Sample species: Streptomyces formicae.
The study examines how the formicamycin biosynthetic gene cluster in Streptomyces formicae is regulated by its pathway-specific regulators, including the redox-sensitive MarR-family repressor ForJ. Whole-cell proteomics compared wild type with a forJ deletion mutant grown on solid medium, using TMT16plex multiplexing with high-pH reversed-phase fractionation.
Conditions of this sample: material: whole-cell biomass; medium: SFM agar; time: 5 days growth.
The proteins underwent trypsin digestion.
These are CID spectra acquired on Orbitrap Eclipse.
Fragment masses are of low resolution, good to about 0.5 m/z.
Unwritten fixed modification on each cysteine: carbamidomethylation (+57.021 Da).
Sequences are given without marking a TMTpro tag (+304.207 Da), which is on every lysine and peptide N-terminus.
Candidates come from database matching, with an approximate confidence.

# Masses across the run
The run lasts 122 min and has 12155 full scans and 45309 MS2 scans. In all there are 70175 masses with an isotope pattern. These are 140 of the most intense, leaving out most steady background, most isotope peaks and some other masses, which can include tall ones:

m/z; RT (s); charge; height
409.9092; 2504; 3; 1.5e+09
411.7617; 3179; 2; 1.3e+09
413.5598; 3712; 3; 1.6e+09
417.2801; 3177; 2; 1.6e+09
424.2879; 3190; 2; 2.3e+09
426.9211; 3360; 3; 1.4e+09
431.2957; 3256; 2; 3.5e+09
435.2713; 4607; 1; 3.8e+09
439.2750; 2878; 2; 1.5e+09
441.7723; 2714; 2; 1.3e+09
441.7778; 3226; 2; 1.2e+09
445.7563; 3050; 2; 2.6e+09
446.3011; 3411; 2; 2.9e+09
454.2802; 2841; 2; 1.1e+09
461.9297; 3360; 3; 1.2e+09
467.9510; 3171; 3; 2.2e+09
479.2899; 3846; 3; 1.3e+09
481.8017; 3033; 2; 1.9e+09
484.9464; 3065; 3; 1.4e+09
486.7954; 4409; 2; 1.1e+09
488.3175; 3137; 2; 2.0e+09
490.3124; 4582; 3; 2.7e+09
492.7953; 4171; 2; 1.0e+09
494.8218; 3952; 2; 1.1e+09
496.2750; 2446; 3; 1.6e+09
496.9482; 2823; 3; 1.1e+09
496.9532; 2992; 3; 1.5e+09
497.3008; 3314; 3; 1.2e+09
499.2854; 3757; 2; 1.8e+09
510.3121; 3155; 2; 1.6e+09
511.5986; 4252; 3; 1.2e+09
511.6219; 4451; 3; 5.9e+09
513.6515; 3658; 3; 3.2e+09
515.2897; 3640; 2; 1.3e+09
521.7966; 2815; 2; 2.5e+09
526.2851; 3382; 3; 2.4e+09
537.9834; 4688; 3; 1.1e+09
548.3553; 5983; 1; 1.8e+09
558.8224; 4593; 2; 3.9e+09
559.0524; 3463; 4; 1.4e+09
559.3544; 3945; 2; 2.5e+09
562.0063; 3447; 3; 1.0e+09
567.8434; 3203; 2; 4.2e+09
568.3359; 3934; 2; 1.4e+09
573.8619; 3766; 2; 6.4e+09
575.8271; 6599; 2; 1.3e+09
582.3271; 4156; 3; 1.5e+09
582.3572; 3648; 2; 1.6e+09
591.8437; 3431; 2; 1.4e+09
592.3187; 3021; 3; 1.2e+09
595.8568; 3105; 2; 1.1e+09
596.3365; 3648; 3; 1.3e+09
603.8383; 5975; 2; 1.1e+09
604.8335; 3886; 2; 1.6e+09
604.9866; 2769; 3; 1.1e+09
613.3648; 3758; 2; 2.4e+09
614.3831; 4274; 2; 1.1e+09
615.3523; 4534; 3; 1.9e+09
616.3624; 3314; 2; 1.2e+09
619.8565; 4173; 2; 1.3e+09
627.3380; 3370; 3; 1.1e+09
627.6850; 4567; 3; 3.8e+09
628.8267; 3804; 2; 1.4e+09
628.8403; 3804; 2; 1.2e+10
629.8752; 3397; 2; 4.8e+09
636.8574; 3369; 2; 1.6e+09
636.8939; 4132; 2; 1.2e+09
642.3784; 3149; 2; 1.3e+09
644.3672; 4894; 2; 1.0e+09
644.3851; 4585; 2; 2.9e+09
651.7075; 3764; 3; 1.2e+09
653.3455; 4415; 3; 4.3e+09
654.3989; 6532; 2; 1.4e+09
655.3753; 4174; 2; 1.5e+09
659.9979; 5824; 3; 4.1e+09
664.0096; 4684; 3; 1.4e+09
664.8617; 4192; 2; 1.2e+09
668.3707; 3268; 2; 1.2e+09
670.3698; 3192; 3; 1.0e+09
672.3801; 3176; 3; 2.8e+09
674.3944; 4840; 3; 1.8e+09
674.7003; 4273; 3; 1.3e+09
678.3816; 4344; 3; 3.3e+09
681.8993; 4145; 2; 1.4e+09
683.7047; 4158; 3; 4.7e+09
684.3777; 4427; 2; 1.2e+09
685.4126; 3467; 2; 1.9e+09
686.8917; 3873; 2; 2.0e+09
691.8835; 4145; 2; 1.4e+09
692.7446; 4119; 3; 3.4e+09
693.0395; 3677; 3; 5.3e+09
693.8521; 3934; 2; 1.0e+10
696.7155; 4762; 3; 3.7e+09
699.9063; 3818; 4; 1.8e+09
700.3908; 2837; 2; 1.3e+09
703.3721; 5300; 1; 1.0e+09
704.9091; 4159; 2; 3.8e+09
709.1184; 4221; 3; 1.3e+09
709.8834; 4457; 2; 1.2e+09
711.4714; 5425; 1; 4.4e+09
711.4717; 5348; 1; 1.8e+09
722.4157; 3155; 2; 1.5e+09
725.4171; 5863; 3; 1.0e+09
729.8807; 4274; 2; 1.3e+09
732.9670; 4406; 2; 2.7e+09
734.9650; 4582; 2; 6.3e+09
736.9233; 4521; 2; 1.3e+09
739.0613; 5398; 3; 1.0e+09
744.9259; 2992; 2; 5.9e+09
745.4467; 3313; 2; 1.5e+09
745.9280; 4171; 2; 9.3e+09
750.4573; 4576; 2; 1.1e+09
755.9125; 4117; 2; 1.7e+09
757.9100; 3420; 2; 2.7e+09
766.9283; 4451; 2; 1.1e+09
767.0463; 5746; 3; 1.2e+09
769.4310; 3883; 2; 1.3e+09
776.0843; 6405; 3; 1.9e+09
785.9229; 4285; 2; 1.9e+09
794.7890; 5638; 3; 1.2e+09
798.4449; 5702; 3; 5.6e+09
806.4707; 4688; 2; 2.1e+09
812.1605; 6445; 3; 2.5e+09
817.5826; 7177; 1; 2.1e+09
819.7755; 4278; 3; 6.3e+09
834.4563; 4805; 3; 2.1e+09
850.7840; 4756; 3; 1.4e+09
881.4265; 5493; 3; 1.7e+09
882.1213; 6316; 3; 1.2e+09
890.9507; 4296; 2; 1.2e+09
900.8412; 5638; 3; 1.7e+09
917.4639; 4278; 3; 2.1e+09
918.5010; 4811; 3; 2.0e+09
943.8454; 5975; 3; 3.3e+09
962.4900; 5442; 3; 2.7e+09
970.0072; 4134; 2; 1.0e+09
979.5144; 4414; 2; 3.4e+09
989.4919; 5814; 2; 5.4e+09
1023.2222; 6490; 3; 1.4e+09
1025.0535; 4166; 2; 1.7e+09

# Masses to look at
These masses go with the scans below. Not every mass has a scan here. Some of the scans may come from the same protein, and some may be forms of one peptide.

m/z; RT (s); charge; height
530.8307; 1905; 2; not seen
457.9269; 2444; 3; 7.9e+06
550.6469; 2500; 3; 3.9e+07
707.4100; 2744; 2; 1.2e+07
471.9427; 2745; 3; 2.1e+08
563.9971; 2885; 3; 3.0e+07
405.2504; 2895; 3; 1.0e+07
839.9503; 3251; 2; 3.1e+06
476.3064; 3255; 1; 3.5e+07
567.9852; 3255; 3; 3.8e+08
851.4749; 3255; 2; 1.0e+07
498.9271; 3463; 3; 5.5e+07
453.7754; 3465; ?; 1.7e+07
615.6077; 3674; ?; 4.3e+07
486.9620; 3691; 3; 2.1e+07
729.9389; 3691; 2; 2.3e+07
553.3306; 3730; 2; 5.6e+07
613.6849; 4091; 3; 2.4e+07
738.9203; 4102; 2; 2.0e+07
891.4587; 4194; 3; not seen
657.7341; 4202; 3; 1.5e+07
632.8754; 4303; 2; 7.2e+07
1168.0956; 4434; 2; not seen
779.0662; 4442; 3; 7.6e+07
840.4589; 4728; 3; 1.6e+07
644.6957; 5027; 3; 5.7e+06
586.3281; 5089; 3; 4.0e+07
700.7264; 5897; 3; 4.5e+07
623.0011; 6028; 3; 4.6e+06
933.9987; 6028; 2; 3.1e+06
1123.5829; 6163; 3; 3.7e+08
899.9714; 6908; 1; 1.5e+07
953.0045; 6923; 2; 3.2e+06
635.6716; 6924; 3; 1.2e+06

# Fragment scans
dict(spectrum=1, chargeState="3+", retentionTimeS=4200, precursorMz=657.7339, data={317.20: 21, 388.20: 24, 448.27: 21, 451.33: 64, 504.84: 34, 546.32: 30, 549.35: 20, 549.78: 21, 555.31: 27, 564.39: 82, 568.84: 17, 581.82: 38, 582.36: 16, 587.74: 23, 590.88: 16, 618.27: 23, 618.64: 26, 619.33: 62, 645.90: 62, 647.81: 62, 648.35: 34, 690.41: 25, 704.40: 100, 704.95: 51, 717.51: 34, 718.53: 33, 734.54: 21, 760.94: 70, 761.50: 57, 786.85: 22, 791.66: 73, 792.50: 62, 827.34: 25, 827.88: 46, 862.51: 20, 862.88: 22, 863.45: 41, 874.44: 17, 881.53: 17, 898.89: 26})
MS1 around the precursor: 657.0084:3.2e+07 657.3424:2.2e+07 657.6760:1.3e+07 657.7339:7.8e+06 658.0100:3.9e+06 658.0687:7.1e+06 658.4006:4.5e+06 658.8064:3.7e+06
First choice: VGAPHELTAGGLIK, 0.99
From: Transcriptional regulator, MarR family (KY5_3116c, A0A291Q9M6)
Assigned peaks: 704.40: b12^2, 564.39: y2, 791.66: y5, 760.94: b13^2, 451.33: y1, 647.81: b11^2, 619.33: b10^2, 504.84: b7^2, 546.32: y2-H2O or b8-H2O^2, 555.31: b8^2, 448.27: b6^2 or y10^3, 734.54: y4, 862.51: y6, 590.88: b9^2

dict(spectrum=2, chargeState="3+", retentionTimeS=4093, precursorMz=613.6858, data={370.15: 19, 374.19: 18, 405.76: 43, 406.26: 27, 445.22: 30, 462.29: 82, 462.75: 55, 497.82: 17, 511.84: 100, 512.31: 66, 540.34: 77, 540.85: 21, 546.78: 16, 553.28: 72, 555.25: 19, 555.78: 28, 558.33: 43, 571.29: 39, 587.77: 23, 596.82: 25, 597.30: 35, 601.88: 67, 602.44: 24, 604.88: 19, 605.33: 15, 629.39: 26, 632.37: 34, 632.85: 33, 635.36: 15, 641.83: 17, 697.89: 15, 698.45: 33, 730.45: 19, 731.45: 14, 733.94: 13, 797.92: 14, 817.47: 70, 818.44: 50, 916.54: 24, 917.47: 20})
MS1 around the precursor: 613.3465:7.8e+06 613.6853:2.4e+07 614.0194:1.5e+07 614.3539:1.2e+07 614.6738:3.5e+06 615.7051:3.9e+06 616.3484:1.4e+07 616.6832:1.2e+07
First choice: EHPAALVSTALAQAR, 0.99
From: Uncharacterized protein (KY5_4847c, A0A291QEK5)
Assigned peaks: 511.84: b7^2, 462.29: b6^2, 540.34: y5-H2O, 553.28: b2-H2O, 817.47: y8, 405.76: b5^2, 558.33: y5, 571.29: b2, 445.22: y4, 555.78: b8^2, 406.26: a1, 629.39: y6, 596.82: b9-H2O^2, 916.54: y9, 370.15: b4^2, 730.45: y7, 374.19: y3, 641.83: b10^2, 635.36: y13^2, 697.89: b11^2, 797.92: b13^2

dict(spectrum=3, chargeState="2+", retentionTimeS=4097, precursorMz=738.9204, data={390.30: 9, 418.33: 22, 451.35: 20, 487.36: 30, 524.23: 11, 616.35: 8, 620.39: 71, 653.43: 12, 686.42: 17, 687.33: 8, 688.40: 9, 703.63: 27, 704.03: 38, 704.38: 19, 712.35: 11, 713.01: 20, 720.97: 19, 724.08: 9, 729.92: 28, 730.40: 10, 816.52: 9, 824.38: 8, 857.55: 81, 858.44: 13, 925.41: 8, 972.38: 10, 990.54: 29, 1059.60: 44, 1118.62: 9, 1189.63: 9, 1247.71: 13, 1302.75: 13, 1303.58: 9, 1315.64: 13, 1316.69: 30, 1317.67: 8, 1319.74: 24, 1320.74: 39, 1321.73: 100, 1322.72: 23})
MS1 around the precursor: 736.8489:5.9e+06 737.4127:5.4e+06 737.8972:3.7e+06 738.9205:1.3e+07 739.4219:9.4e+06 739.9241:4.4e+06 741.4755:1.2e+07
First choice: LSDGLAEGAALR, 0.99
From: YcaO domain-containing protein (KY5_6490, A0A291QIW8)
Assigned peaks: 857.55: y9, 620.39: b3, 1059.60: y11, 487.36: y5 or b2-H2O, 990.54: b7, 729.92: p-H2O^2, 418.33: b1, 858.44: y9 13C, 1302.75: b11, 1303.58: b11 13C, 1118.62: b9, 1189.63: b10, 390.30: a1, 616.35: y6

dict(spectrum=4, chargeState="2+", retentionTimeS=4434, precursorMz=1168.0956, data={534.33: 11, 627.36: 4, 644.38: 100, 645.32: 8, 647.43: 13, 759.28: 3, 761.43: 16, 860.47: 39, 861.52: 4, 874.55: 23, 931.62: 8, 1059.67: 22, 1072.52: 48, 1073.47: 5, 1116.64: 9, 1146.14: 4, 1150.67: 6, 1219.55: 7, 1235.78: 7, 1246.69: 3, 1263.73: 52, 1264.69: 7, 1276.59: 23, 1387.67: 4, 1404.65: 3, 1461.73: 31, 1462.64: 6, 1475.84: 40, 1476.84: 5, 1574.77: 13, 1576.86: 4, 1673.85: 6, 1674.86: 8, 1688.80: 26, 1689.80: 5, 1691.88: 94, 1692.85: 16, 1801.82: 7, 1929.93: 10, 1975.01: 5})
First choice: TGAINLGQGFPDTDGPESVR, 0.98
From: Probable N-succinyldiaminopimelate aminotransferase DapC (KY5_4247c, A0A291QCT9)
Assigned peaks: 644.38: y6, 1691.88: b14, 1263.73: b10, 1072.52: y10, 1475.84: b12, 860.47: y8, 1461.73: y14, 1688.80: y16, 1276.59: y12, 874.55: b6, 1059.67: b8, 1692.85: b14 13C, 761.43: b5, 1574.77: y15, 647.43: b4, 534.33: b3, 1929.93: y19, 1116.64: b9, 931.62: b7, 1674.86: b14-NH3, 645.32: y6 13C, 1264.69: b10 13C, 1235.78: a10, 1801.82: y17, 1219.55: y11, 1673.85: b14-H2O, 1462.64: y14 13C, 1689.80: y16 13C, 1073.47: y10 13C, 1476.84: b12 13C, 1975.01: b17, 1576.86: b13, 1387.67: y13-NH3, 861.52: y8 13C, 627.36: y6-NH3, 1246.69: b10-NH3, 1404.65: y13, 759.28: y7

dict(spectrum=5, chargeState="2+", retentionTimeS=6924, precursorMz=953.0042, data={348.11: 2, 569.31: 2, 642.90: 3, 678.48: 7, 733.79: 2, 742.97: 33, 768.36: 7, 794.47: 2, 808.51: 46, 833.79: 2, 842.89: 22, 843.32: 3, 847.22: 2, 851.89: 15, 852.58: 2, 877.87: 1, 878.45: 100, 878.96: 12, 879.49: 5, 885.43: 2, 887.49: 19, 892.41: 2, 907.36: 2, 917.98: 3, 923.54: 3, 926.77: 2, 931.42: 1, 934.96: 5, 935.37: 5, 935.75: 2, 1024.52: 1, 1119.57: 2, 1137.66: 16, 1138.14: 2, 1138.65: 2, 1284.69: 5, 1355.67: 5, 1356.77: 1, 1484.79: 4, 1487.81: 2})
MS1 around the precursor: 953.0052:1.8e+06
First choice: LAEFGTTIFAEMSAL, 0.90
From: Probable N-succinyldiaminopimelate aminotransferase DapC (KY5_4247c, A0A291QCT9)
Assigned peaks: 1137.66: b8, 768.36: y7, 1355.67: b10, 1284.69: b9, 1484.79: b11, 923.54: b6, 1487.81: y14, 1356.77: b10 13C, 1024.52: b7

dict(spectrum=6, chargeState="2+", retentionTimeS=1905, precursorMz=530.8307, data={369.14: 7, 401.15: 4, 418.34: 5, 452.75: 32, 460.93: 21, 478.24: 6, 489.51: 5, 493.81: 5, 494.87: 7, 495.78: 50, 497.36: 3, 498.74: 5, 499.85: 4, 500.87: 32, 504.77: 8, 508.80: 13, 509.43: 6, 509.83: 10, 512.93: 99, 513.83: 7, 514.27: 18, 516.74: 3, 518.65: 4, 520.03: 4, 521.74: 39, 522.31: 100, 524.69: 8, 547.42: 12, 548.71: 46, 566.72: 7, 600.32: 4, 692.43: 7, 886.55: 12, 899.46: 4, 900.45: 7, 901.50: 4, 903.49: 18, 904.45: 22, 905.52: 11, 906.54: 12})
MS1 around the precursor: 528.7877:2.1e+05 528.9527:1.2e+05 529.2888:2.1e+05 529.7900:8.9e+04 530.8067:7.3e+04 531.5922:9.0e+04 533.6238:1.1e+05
First choice: none found

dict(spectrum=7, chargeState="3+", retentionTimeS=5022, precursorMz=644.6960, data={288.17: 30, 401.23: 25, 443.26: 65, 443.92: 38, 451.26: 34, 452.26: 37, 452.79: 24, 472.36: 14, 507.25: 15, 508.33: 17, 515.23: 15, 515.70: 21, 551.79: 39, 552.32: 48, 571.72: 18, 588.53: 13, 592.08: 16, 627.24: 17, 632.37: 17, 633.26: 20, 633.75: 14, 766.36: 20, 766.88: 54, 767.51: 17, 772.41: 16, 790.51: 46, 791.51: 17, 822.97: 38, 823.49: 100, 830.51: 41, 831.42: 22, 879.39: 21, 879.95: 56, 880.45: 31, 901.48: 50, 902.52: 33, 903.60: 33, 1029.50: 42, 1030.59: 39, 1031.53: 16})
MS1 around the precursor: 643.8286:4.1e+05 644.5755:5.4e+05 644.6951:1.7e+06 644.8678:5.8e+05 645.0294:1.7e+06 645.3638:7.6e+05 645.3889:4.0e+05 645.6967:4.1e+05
First choice: DVLGTIQADQDAIIR, 0.99
From: Superfamily I DNA and RNA helicase (KY5_0225c, A0A291Q149)
Assigned peaks: 879.95: b14^2, 766.88: b12^2, 901.48: y8, 552.32: b8^2, 790.51: b5, 1029.50: y9, 830.51: y7, 822.97: b13^2, 451.26: y8^2, 903.60: b6, 902.52: y8 13C, 288.17: y2, 401.23: y3, 831.42: y7 13C, 571.72: y10^2, 791.51: b5 13C, 632.37: b3, 772.41: b5-H2O, 507.25: b7-H2O^2 or y9-NH3^2, 515.23: y9^2, 472.36: y4

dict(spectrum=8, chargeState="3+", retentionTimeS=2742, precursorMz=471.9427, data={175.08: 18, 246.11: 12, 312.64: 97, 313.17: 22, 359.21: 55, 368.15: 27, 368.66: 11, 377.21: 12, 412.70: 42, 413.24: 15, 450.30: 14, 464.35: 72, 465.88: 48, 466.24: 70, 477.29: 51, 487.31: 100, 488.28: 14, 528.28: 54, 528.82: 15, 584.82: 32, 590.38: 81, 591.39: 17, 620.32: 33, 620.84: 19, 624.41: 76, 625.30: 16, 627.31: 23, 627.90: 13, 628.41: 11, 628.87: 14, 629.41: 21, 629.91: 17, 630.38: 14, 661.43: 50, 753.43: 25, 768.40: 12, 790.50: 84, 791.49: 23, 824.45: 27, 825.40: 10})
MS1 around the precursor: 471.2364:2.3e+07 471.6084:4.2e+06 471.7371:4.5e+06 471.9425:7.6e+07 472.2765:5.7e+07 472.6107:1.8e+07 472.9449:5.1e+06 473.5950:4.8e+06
First choice: TAIAEHQLAR, 0.99
From: Probable N-succinyldiaminopimelate aminotransferase DapC (KY5_4247c, A0A291QCT9)
Assigned peaks: 487.31: y4, 312.64: y5^2, 790.50: b5, 590.38: b3, 624.41: y5, 464.35: b6^2, 466.24: p-H2O^3, 359.21: y3, 528.28: b7^2, 477.29: b2, 661.43: b4, 412.70: y7^2, 620.32: b9^2, 584.82: b8^2, 824.45: y7, 753.43: y6, 791.49: b5 13C, 175.08: y1, 591.39: b3 13C, 625.30: y5 13C, 488.28: y4 13C, 246.11: y2, 377.21: y6^2, 825.40: y7 13C

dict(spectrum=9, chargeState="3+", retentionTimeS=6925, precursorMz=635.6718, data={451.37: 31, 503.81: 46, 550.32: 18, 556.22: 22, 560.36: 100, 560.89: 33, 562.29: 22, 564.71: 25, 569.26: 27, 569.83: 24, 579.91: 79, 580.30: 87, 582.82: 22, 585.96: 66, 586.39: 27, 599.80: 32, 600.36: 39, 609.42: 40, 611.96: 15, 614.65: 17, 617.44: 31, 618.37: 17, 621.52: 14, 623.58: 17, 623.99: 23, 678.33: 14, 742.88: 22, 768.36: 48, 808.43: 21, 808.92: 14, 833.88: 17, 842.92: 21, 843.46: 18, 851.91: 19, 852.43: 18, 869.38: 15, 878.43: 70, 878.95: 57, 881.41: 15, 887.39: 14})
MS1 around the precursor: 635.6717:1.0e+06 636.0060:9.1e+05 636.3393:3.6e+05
First choice: LAEFGTTIFAEMSAL, 0.90
From: Probable N-succinyldiaminopimelate aminotransferase DapC (KY5_4247c, A0A291QCT9)
Assigned peaks: 560.36: b8-H2O^2, 878.43: b14-H2O^2, 768.36: y7, 503.81: b7-H2O^2, 569.26: b8^2, 742.88: b11^2, 808.43: b12^2, 851.91: b13^2, 550.32: y5, 881.41: y8, 887.39: b14^2, 678.33: b10^2

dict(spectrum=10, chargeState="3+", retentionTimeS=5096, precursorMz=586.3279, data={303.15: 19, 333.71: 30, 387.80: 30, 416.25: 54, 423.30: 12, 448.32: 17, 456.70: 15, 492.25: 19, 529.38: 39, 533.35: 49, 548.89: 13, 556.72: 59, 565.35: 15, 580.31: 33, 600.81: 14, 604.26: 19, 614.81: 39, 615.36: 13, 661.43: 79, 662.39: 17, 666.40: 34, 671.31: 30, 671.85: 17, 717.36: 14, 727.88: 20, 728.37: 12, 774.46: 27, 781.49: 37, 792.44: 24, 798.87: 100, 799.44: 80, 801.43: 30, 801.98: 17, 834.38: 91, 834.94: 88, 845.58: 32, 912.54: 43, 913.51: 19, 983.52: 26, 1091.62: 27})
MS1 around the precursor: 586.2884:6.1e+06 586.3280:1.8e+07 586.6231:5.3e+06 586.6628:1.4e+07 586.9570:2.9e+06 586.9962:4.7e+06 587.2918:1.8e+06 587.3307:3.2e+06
First choice: LDQLAMDHLLGAR, 0.99
From: Xylose isomerase (xylA, A0A291Q1V4)
Assigned peaks: 661.43: b3, 416.25: y4, 533.35: b2, 912.54: y8, 614.81: b8^2, 529.38: y5, 781.49: y7, 666.40: y6, 580.31: p-H2O^3, 845.58: b5, 333.71: y6^2, 671.31: b9^2, 387.80: b4^2, 774.46: b4, 1091.62: b7, 983.52: y9, 727.88: b10^2, 492.25: y9^2, 913.51: y8 13C, 303.15: y3, 662.39: b3 13C, 456.70: y8^2, 548.89: y10^2, 423.30: b5^2

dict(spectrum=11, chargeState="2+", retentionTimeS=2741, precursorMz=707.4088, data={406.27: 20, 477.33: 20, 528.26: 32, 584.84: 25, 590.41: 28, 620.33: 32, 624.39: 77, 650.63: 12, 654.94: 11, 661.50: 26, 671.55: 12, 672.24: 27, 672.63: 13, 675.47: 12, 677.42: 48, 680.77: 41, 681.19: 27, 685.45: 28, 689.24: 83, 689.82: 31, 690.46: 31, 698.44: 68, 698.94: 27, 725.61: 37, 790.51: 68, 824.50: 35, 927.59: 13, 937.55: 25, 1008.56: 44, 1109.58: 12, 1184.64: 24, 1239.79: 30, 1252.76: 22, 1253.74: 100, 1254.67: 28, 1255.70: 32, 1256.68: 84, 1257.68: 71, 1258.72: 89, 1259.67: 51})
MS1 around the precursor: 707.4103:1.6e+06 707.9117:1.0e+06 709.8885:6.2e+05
Same neutral mass as scan 8, in a different charge state and at about the same time. Recurring here: scan 8's b2, b3, b4, b5, b8^2, y5 and y7.
First choice: TAIAEHQLAR, 0.99
From: Probable N-succinyldiaminopimelate aminotransferase DapC (KY5_4247c, A0A291QCT9)
Assigned peaks: 624.39: y5, 698.44: p-H2O^2, 790.51: b5, 1008.56: y9, 824.50: y7, 1239.79: b9, 590.41: b3, 661.50: b4, 937.55: y8, 584.84: b8^2, 477.33: b2, 406.27: b1, 927.59: b6

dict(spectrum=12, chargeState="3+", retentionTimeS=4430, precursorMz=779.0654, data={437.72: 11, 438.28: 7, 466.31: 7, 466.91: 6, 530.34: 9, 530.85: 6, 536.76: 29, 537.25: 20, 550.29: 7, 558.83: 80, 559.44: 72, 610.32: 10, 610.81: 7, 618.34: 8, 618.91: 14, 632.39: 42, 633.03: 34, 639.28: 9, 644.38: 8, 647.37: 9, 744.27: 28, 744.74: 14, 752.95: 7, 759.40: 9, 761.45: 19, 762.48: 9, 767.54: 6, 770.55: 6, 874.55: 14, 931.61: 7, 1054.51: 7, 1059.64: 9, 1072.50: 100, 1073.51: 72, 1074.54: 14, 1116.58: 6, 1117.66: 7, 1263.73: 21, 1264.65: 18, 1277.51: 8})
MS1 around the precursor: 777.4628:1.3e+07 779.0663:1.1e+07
The same neutral mass as scan 4, at another charge and at about the same time. Recurring here: scan 4's b6, b7, b8, b9, b10, y6, y7 and y10.
First choice: TGAINLGQGFPDTDGPESVR, 0.90
From: Probable N-succinyldiaminopimelate aminotransferase DapC (KY5_4247c, A0A291QCT9)
Assigned peaks: 1072.50: y10, 558.83: b9^2, 1073.51: y10 13C, 632.39: b10^2, 536.76: y10^2, 1263.73: b10, 761.45: b5, 1264.65: b10 13C, 874.55: b6, 610.32: y11^2, 639.28: y12^2, 759.40: y7, 530.34: b8^2, 762.48: b5 13C, 1059.64: b8, 647.37: b4, 644.38: y6, 1054.51: y10-H2O, 931.61: b7, 466.31: b7^2, 1116.58: b9

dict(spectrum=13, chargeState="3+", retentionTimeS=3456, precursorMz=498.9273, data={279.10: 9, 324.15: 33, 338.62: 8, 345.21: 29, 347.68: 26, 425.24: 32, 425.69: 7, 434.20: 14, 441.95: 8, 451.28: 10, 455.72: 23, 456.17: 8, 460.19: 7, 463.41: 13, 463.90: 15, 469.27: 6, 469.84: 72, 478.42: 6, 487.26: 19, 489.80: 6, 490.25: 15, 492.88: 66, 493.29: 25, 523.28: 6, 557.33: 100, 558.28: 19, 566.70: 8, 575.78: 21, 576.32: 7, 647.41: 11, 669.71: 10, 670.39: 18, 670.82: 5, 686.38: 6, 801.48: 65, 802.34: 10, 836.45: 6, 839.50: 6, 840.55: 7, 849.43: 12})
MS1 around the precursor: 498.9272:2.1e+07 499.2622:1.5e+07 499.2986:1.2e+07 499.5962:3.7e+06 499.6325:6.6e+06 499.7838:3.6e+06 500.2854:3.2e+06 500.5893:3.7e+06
First choice: YFADHPDIGR, 0.99
From: Ferritin-like domain-containing protein (KY5_1501c, A0A291Q489)
Assigned peaks: 557.33: y5, 469.84: b5^2, 492.88: p-H2O^3, 801.48: b4, 345.21: y3, 347.68: y6^2, 575.78: b7^2, 558.28: y5 13C, 802.34: b4 13C, 279.10: y5^2, 460.19: y4, 686.38: b3

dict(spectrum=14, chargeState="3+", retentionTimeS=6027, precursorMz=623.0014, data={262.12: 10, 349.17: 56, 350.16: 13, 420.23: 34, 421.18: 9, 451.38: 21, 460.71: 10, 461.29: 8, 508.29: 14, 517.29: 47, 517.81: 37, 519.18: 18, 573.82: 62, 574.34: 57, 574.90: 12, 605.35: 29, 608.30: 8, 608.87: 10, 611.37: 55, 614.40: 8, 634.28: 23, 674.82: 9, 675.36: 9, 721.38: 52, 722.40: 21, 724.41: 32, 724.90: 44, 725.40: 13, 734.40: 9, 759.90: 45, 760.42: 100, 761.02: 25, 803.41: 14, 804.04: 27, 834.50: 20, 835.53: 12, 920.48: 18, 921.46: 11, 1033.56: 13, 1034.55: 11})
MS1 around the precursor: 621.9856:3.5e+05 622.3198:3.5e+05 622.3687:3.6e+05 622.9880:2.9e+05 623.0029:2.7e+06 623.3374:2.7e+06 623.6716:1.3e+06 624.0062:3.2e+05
First choice: WGSVGELLSDVASSR, 0.99
From: Transcriptional regulator, TetR family (KY5_7727c, A0A291QMU0)
Assigned peaks: 573.82: b8^2, 349.17: y3, 721.38: y7, 517.29: b7^2, 759.90: b12^2, 420.23: y4, 724.41: b11^2, 634.28: y6, 722.40: y7 13C, 834.50: y8, 920.48: b6, 519.18: y5, 803.41: b13^2, 508.29: b7-H2O^2, 1033.56: b7, 350.16: y3 13C, 835.53: y8 13C, 921.46: b6 13C, 262.12: y2, 460.71: b6^2, 421.18: y4 13C, 734.40: b4, 674.82: b10^2

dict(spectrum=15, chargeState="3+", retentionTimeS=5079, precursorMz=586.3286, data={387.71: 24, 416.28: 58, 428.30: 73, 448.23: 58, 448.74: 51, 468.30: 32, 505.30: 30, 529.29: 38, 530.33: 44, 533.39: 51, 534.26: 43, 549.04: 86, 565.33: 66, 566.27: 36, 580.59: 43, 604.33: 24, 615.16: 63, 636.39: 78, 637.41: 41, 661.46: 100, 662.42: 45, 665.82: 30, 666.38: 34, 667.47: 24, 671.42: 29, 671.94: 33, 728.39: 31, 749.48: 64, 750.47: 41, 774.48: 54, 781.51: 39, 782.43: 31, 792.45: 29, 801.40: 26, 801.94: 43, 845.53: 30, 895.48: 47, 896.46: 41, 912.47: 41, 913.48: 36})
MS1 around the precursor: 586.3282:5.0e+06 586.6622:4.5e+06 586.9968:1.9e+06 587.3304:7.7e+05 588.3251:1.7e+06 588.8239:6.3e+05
Same precursor as scan 10 and at about the same time. Recurring here: scan 10's b8^2, b9^2, y4, y5, y6, y7, y8 and y10^2.
First choice: LDQLAMDHLLGAR, 0.99
From: Xylose isomerase (xylA, A0A291Q1V4)
Assigned peaks: 661.46: b3, 549.04: y10^2, 615.16: b8^2, 416.28: y4, 774.48: b4, 533.39: b2, 662.42: b3 13C, 580.59: p-H2O^3, 912.47: y8, 781.51: y7, 529.29: y5, 666.38: y6, 728.39: b10^2, 845.53: b5, 505.30: a2, 671.42: b9^2, 387.71: b4^2

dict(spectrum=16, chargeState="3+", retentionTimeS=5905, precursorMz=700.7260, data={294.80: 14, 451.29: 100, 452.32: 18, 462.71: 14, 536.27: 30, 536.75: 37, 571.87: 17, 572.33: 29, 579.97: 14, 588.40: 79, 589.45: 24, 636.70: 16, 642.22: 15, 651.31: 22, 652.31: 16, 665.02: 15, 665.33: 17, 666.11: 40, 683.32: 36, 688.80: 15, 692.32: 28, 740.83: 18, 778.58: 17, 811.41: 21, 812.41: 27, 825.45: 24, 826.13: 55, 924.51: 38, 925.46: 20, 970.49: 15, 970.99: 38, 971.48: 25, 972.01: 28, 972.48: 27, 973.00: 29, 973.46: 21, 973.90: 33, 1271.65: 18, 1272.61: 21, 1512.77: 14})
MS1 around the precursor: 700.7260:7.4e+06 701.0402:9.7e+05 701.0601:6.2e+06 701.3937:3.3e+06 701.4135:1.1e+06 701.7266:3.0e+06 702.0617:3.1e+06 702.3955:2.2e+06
First choice: TFEELFAELQHK, 0.90
From: Phosphoribosyl-ATP pyrophosphatase (hisE, A0A291Q3X5)
Assigned peaks: 451.29: y1, 588.40: y2, 924.51: b5, 536.75: b6^2, 812.41: y4-NH3, 589.45: y2 13C, 825.45: b11^2, 811.41: b4, 925.46: b5 13C, 452.32: y1 13C, 1271.65: b8, 571.87: b7^2, 636.70: b8^2 or y8-H2O^2, 462.71: b5^2, 579.97: y7-H2O^2, 1512.77: b10, 294.80: y2^2

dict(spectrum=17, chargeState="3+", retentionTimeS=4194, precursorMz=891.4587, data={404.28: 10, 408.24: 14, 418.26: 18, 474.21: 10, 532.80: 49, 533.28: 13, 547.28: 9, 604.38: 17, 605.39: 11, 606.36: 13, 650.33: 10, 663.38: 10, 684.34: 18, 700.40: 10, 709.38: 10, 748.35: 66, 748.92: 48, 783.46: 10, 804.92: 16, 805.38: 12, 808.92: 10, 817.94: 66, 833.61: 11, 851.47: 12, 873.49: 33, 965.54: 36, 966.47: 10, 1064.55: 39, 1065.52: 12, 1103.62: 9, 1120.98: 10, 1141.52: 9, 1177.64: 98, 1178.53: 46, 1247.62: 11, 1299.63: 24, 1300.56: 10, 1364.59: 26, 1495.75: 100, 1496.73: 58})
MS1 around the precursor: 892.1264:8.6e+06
First choice: VSDGSTNVLPVGTTEQVHDAWR, 0.99
From: Uncharacterized protein (KY5_0894c, A0A291Q2S6)
Assigned peaks: 1495.75: y13, 1177.64: b9, 748.35: y13^2, 1496.73: y13 13C, 532.80: b8^2, 1178.53: b9 13C, 1064.55: b8, 965.54: b7, 1299.63: y11, 684.34: y5, 804.92: y14^2, 606.36: b3, 851.47: b6, 1065.52: b8 13C, 404.28: b1, 783.46: y6, 1300.56: y11 13C, 1120.98: b19^2, 966.47: b7 13C, 663.38: b4, 650.33: y11^2, 547.28: y4, 1141.52: y9

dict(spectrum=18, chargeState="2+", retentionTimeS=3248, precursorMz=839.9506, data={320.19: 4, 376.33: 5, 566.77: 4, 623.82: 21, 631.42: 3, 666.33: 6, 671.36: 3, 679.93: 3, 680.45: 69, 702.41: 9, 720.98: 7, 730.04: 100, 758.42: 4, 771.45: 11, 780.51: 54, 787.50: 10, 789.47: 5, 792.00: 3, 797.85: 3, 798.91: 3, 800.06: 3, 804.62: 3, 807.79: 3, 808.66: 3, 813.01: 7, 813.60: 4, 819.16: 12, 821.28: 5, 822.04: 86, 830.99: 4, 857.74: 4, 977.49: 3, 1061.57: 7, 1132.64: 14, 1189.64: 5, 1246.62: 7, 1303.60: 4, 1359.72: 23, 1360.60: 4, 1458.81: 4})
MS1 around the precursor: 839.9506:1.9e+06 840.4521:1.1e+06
First choice: AGPTASGSQAGGIVTT, 0.99
From: Large ribosomal subunit protein uL24 (rplX, A0A291QEB9)
Assigned peaks: 1359.72: b13, 1132.64: b10, 771.45: b6-H2O, 702.41: b5, 1061.57: b9, 376.33: b1, 1189.64: b11, 789.47: b6, 1303.60: y15, 830.99: p-H2O^2, 1458.81: b14, 320.19: y3, 1360.60: b13 13C, 631.42: b4, 977.49: y11

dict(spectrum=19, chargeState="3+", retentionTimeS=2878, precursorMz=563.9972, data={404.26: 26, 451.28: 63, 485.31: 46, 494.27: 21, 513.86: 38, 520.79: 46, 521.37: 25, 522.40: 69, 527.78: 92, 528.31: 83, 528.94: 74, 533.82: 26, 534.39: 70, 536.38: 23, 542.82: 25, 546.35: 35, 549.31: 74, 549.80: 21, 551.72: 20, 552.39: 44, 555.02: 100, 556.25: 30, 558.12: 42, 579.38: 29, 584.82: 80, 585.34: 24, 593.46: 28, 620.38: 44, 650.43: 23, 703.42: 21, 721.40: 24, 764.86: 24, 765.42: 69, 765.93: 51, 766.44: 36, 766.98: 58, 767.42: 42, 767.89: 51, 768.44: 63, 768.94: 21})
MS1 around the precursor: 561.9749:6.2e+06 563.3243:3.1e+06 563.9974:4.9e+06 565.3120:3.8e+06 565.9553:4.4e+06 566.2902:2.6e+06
First choice: none found

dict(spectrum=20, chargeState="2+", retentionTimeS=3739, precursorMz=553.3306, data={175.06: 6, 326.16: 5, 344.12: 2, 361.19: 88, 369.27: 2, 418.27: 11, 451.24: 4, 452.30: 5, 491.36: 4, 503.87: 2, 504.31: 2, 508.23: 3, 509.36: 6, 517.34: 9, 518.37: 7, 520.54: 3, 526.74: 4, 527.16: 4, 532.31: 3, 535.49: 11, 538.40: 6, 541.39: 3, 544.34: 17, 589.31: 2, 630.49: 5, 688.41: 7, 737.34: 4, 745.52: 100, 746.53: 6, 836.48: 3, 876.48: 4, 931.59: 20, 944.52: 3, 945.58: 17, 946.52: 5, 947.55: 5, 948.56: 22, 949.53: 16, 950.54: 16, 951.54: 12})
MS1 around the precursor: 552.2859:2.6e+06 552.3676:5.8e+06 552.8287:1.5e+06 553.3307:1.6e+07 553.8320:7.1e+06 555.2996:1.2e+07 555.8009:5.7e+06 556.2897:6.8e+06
First choice: LVLDGER, 0.90
From: NADH-quinone oxidoreductase subunit D (nuoD, A0A291QD97)
Assigned peaks: 745.52: b4, 361.19: y3, 931.59: b6, 544.34: p-H2O^2, 418.27: b1, 517.34: b2, 688.41: y6, 175.06: y1, 746.53: b4 13C, 630.49: b3, 589.31: y5, 344.12: y3-NH3

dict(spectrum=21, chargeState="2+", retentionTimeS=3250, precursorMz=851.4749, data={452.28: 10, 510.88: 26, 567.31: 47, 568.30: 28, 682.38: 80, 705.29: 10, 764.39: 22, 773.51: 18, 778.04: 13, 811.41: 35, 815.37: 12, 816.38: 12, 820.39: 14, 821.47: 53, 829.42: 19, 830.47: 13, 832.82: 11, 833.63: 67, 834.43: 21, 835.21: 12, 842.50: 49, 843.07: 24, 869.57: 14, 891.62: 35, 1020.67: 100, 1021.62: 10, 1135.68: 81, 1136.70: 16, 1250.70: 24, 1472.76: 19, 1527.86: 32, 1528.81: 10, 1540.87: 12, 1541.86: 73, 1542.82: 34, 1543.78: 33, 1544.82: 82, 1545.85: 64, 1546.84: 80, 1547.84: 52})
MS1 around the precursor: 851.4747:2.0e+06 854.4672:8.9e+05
First choice: FDDEGNKIR, 0.99
From: Large ribosomal subunit protein uL24 (rplX, A0A291QEB9)
Assigned peaks: 1020.67: y6, 1135.68: y7, 682.38: b3, 842.50: p-H2O^2, 567.31: b2, 811.41: b4, 891.62: y5, 1527.86: b8, 510.88: y6^2, 1250.70: y8, 764.39: b8^2, 1136.70: y7 13C, 1021.62: y6 13C, 452.28: b1, 1528.81: b8 13C

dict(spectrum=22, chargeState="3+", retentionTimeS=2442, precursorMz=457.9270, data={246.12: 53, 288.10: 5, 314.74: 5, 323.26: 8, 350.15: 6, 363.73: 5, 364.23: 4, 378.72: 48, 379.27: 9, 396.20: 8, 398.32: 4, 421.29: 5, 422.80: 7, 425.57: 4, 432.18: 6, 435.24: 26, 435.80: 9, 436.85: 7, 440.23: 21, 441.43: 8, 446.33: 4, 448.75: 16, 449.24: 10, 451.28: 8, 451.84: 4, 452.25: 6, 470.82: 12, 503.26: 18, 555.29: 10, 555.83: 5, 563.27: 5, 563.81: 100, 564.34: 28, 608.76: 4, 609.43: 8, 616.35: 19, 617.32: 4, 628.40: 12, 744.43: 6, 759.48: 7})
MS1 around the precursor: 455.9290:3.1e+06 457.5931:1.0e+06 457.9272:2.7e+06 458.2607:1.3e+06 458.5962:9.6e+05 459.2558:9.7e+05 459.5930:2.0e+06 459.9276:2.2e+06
First choice: VSHQLAADAR, 0.99
From: HTH arsR-type domain-containing protein (KY5_4473c, A0A291QCR5)
Assigned peaks: 563.81: b8^2, 246.12: y2, 378.72: b4^2, 435.24: b5^2, 616.35: y6, 503.26: y5, 628.40: b3, 470.82: b6^2, 555.29: b8-NH3^2 or b8-H2O^2, 432.18: y4, 744.43: y7, 314.74: b3^2, 617.32: y6 13C

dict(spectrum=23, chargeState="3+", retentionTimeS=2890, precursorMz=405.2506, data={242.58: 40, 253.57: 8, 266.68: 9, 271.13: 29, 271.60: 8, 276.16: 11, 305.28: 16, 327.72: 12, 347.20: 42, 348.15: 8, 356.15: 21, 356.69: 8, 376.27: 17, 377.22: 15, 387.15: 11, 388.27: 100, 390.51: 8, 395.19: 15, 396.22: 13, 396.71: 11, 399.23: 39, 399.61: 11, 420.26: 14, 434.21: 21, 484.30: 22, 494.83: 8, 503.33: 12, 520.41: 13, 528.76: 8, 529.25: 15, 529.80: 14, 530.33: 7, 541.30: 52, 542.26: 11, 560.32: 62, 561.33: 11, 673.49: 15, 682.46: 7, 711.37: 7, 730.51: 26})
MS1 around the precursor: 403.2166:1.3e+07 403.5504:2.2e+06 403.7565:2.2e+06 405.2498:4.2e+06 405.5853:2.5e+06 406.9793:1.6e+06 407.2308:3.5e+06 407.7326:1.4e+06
First choice: VVGLGHATR, 0.99
From: Enoyl-CoA hydratase family protein (J4032_10270, A0ABY3WH17)
Assigned peaks: 560.32: b3, 541.30: y5, 347.20: y3, 242.58: y4^2, 399.23: p-H2O^3, 271.13: y5^2 or y8^3, 730.51: b5, 484.30: y4, 434.21: b6^2, 356.15: y7^2, 376.27: a1, 673.49: b4, 520.41: b8^2, 503.33: b2, 327.72: y6^2, 542.26: y5 13C, 561.33: b3 13C, 276.16: y2, 711.37: y7

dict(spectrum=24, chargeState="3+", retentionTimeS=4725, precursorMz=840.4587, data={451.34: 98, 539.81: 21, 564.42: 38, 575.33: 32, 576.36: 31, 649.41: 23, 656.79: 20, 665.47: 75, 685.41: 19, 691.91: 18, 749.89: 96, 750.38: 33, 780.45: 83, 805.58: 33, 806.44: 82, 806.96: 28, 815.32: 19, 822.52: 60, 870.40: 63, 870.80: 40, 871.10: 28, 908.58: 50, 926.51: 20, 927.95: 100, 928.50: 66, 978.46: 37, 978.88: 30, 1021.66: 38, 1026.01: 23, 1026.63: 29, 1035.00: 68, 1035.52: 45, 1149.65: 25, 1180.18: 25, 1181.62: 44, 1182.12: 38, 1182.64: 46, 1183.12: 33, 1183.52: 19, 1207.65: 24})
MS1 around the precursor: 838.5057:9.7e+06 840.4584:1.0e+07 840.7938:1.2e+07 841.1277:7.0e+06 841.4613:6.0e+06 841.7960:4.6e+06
First choice: RDEPYLAYGELQDTLK, 0.99
From: NADH-quinone oxidoreductase subunit D (nuoD, A0A291QD97)
Assigned peaks: 927.95: b13^2, 451.34: y1, 749.89: b10^2, 780.45: y4, 806.44: b11^2, 665.47: y3, 1035.00: b15^2, 870.40: b12^2, 908.58: y5, 1021.66: y6, 564.42: y2, 978.46: b14^2, 575.33: b7^2, 1149.65: b7, 1207.65: y8, 1026.01: b15-H2O^2, 539.81: b6^2, 656.79: b8^2, 685.41: b9^2

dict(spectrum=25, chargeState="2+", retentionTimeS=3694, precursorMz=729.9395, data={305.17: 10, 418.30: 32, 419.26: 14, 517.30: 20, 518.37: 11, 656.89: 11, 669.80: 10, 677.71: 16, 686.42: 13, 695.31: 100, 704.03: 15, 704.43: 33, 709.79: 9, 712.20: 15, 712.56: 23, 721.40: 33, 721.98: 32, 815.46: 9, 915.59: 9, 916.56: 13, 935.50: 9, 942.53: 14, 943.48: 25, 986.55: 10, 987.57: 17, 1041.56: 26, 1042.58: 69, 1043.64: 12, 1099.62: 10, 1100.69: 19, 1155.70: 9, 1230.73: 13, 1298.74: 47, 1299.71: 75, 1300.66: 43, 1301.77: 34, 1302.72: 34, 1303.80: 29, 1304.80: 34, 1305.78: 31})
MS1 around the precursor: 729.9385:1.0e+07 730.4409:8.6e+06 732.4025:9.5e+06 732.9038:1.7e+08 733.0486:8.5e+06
First choice: IVQQAAAIGQR, 0.90
From: Uncharacterized protein (KY5_5270c, A0A291QFF4)
Assigned peaks: 721.40: p-H2O^2, 418.30: b1, 1041.56: y10, 517.30: b2, 942.53: y9, 686.42: y7, 986.55: b7, 1099.62: b8, 915.59: b6

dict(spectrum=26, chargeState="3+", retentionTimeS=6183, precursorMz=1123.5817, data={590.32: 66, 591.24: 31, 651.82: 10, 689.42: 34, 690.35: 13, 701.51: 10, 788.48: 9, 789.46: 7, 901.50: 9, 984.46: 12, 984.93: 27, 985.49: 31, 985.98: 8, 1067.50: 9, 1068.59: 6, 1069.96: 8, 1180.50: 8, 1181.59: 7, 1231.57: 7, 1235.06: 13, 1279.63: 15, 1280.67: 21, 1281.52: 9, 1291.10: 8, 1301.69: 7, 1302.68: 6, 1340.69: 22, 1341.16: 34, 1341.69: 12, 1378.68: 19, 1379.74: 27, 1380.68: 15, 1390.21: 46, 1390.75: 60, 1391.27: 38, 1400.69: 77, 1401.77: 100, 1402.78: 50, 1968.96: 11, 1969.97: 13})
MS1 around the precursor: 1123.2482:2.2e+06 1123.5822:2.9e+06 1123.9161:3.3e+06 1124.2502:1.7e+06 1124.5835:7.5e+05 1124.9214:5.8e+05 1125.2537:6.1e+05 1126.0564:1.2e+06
First choice: DGFAFCRSLPERAGVVAIPNAVFYDHR, 0.60
From: Probable N-succinyldiaminopimelate aminotransferase DapC (KY5_4247c, A0A291QCT9), if the peptide is right
Assigned peaks: 1401.77: y12, 590.32: y4, 1402.78: y12 13C, 1390.21: b23^2, 591.24: y4 13C, 984.93: b15^2, 1340.69: b9-H2O, 651.82: y11^2, 701.51: y12^2, 1069.96: b17^2

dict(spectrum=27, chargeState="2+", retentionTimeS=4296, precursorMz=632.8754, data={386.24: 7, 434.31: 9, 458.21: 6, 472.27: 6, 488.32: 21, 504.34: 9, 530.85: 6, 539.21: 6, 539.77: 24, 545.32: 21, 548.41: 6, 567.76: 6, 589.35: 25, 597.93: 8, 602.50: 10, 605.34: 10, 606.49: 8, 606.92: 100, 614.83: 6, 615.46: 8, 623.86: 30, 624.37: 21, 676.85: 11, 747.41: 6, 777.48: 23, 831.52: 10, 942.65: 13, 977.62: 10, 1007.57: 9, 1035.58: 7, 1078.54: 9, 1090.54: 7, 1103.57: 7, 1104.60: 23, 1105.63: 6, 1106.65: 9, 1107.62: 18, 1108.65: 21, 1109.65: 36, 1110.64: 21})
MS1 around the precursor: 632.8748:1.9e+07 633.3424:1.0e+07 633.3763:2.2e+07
First choice: ELTELSLR, 0.90
From: Cytochrome P450 (KY5_3474, A0A291QA39)
Assigned peaks: 623.86: p-H2O^2, 777.48: b4, 488.32: y4, 831.52: y7, 977.62: b6, 434.31: b1, 1090.54: b7

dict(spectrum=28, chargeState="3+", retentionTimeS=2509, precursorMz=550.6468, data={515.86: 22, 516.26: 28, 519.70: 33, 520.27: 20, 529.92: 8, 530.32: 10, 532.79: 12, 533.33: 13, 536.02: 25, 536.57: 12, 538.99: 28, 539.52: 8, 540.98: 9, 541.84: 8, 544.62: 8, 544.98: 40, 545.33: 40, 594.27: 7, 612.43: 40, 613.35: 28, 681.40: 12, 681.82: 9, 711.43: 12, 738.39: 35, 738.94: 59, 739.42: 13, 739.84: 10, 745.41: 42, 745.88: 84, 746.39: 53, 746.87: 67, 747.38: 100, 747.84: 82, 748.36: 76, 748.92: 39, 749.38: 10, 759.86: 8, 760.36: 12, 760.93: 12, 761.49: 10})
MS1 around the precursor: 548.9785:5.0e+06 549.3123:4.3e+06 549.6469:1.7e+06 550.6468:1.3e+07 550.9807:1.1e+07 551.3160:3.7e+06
First choice: TSTSGSGRPLLNR, 0.90
From: Probable N-succinyldiaminopimelate aminotransferase DapC (KY5_4247c, A0A291QCT9)
Assigned peaks: 544.98: p-H2O^3, 612.43: y5, 738.39: b5 or b12^2, 519.70: b8^2, 681.40: b4 or b11^2, 594.27: b3

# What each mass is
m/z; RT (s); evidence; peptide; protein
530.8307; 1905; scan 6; unlabelled; -
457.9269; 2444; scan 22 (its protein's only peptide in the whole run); VSHQLAADAR; HTH arsR-type domain-containing protein (A0A291QCR5) (rests on one peptide)
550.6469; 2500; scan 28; TSTSGSGRPLLNR; Probable N-succinyldiaminopimelate aminotransferase DapC (A0A291QCT9)
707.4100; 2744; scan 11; TAIAEHQLAR; Probable N-succinyldiaminopimelate aminotransferase DapC (A0A291QCT9)
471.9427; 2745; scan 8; TAIAEHQLAR; Probable N-succinyldiaminopimelate aminotransferase DapC (A0A291QCT9)
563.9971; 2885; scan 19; unlabelled; -
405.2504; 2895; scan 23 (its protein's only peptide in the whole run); VVGLGHATR; Enoyl-CoA hydratase family protein (A0ABY3WH17) (rests on one peptide)
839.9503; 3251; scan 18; AGPTASGSQAGGIVTT; rplX
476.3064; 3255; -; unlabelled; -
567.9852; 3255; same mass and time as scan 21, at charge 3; FDDEGNKIR; rplX
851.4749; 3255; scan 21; FDDEGNKIR; rplX
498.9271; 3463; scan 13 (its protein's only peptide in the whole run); YFADHPDIGR; Ferritin-like domain-containing protein (A0A291Q489) (rests on one peptide)
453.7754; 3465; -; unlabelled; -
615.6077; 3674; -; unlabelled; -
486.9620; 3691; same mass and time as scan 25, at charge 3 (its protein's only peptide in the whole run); IVQQAAAIGQR; Uncharacterized protein (A0A291QFF4) (rests on one peptide)
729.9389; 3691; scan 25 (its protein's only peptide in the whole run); IVQQAAAIGQR; Uncharacterized protein (A0A291QFF4) (rests on one peptide)
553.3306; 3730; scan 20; LVLDGER; nuoD
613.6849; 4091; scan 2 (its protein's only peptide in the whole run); EHPAALVSTALAQAR; Uncharacterized protein (A0A291QEK5) (rests on one peptide)
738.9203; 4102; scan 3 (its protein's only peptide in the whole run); LSDGLAEGAALR; YcaO domain-containing protein (A0A291QIW8) (rests on one peptide)
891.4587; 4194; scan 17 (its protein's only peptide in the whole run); VSDGSTNVLPVGTTEQVHDAWR; Uncharacterized protein (A0A291Q2S6) (rests on one peptide)
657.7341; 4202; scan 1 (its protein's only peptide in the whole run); VGAPHELTAGGLIK; Transcriptional regulator, MarR family (A0A291Q9M6) (rests on one peptide)
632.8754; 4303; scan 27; ELTELSLR; Cytochrome P450 (A0A291QA39)
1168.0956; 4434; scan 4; TGAINLGQGFPDTDGPESVR; Probable N-succinyldiaminopimelate aminotransferase DapC (A0A291QCT9)
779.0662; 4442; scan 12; TGAINLGQGFPDTDGPESVR; Probable N-succinyldiaminopimelate aminotransferase DapC (A0A291QCT9)
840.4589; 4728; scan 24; RDEPYLAYGELQDTLK; nuoD
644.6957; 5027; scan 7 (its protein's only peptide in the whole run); DVLGTIQADQDAIIR; Superfamily I DNA and RNA helicase (A0A291Q149) (rests on one peptide)
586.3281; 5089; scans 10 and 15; LDQLAMDHLLGAR; xylA
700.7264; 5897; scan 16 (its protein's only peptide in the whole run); TFEELFAELQHK; hisE (rests on one peptide)
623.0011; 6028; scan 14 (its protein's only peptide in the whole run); WGSVGELLSDVASSR; Transcriptional regulator, TetR family (A0A291QMU0) (rests on one peptide)
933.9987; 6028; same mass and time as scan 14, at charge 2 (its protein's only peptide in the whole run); WGSVGELLSDVASSR; Transcriptional regulator, TetR family (A0A291QMU0) (rests on one peptide)
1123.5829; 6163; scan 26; DGFAFCRSLPERAGVVAIPNAVFYDHR (uncertain); Probable N-succinyldiaminopimelate aminotransferase DapC (A0A291QCT9), if the peptide is right
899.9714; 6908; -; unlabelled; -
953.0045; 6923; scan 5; LAEFGTTIFAEMSAL; Probable N-succinyldiaminopimelate aminotransferase DapC (A0A291QCT9)
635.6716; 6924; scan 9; LAEFGTTIFAEMSAL; Probable N-succinyldiaminopimelate aminotransferase DapC (A0A291QCT9)

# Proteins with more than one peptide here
- Scans 4, 5, 8, 9, 11, 12 and 28: 4 peptides of Probable N-succinyldiaminopimelate aminotransferase DapC (KY5_4247c, A0A291QCT9). These scans cover residues 2-14, 16-30, 34-53 and 79-88 of its 396 residues. Scan 26 may belong here too.
- Scans 18 and 21: 2 peptides of Large ribosomal subunit protein uL24 (rplX, A0A291QEB9). These scans cover residues 47-62 and 90-98 of its 107 residues.
- Scans 20 and 24: 2 peptides of NADH-quinone oxidoreductase subunit D (nuoD, A0A291QD97). These scans cover residues 43-49 and 248-263 of its 387 residues.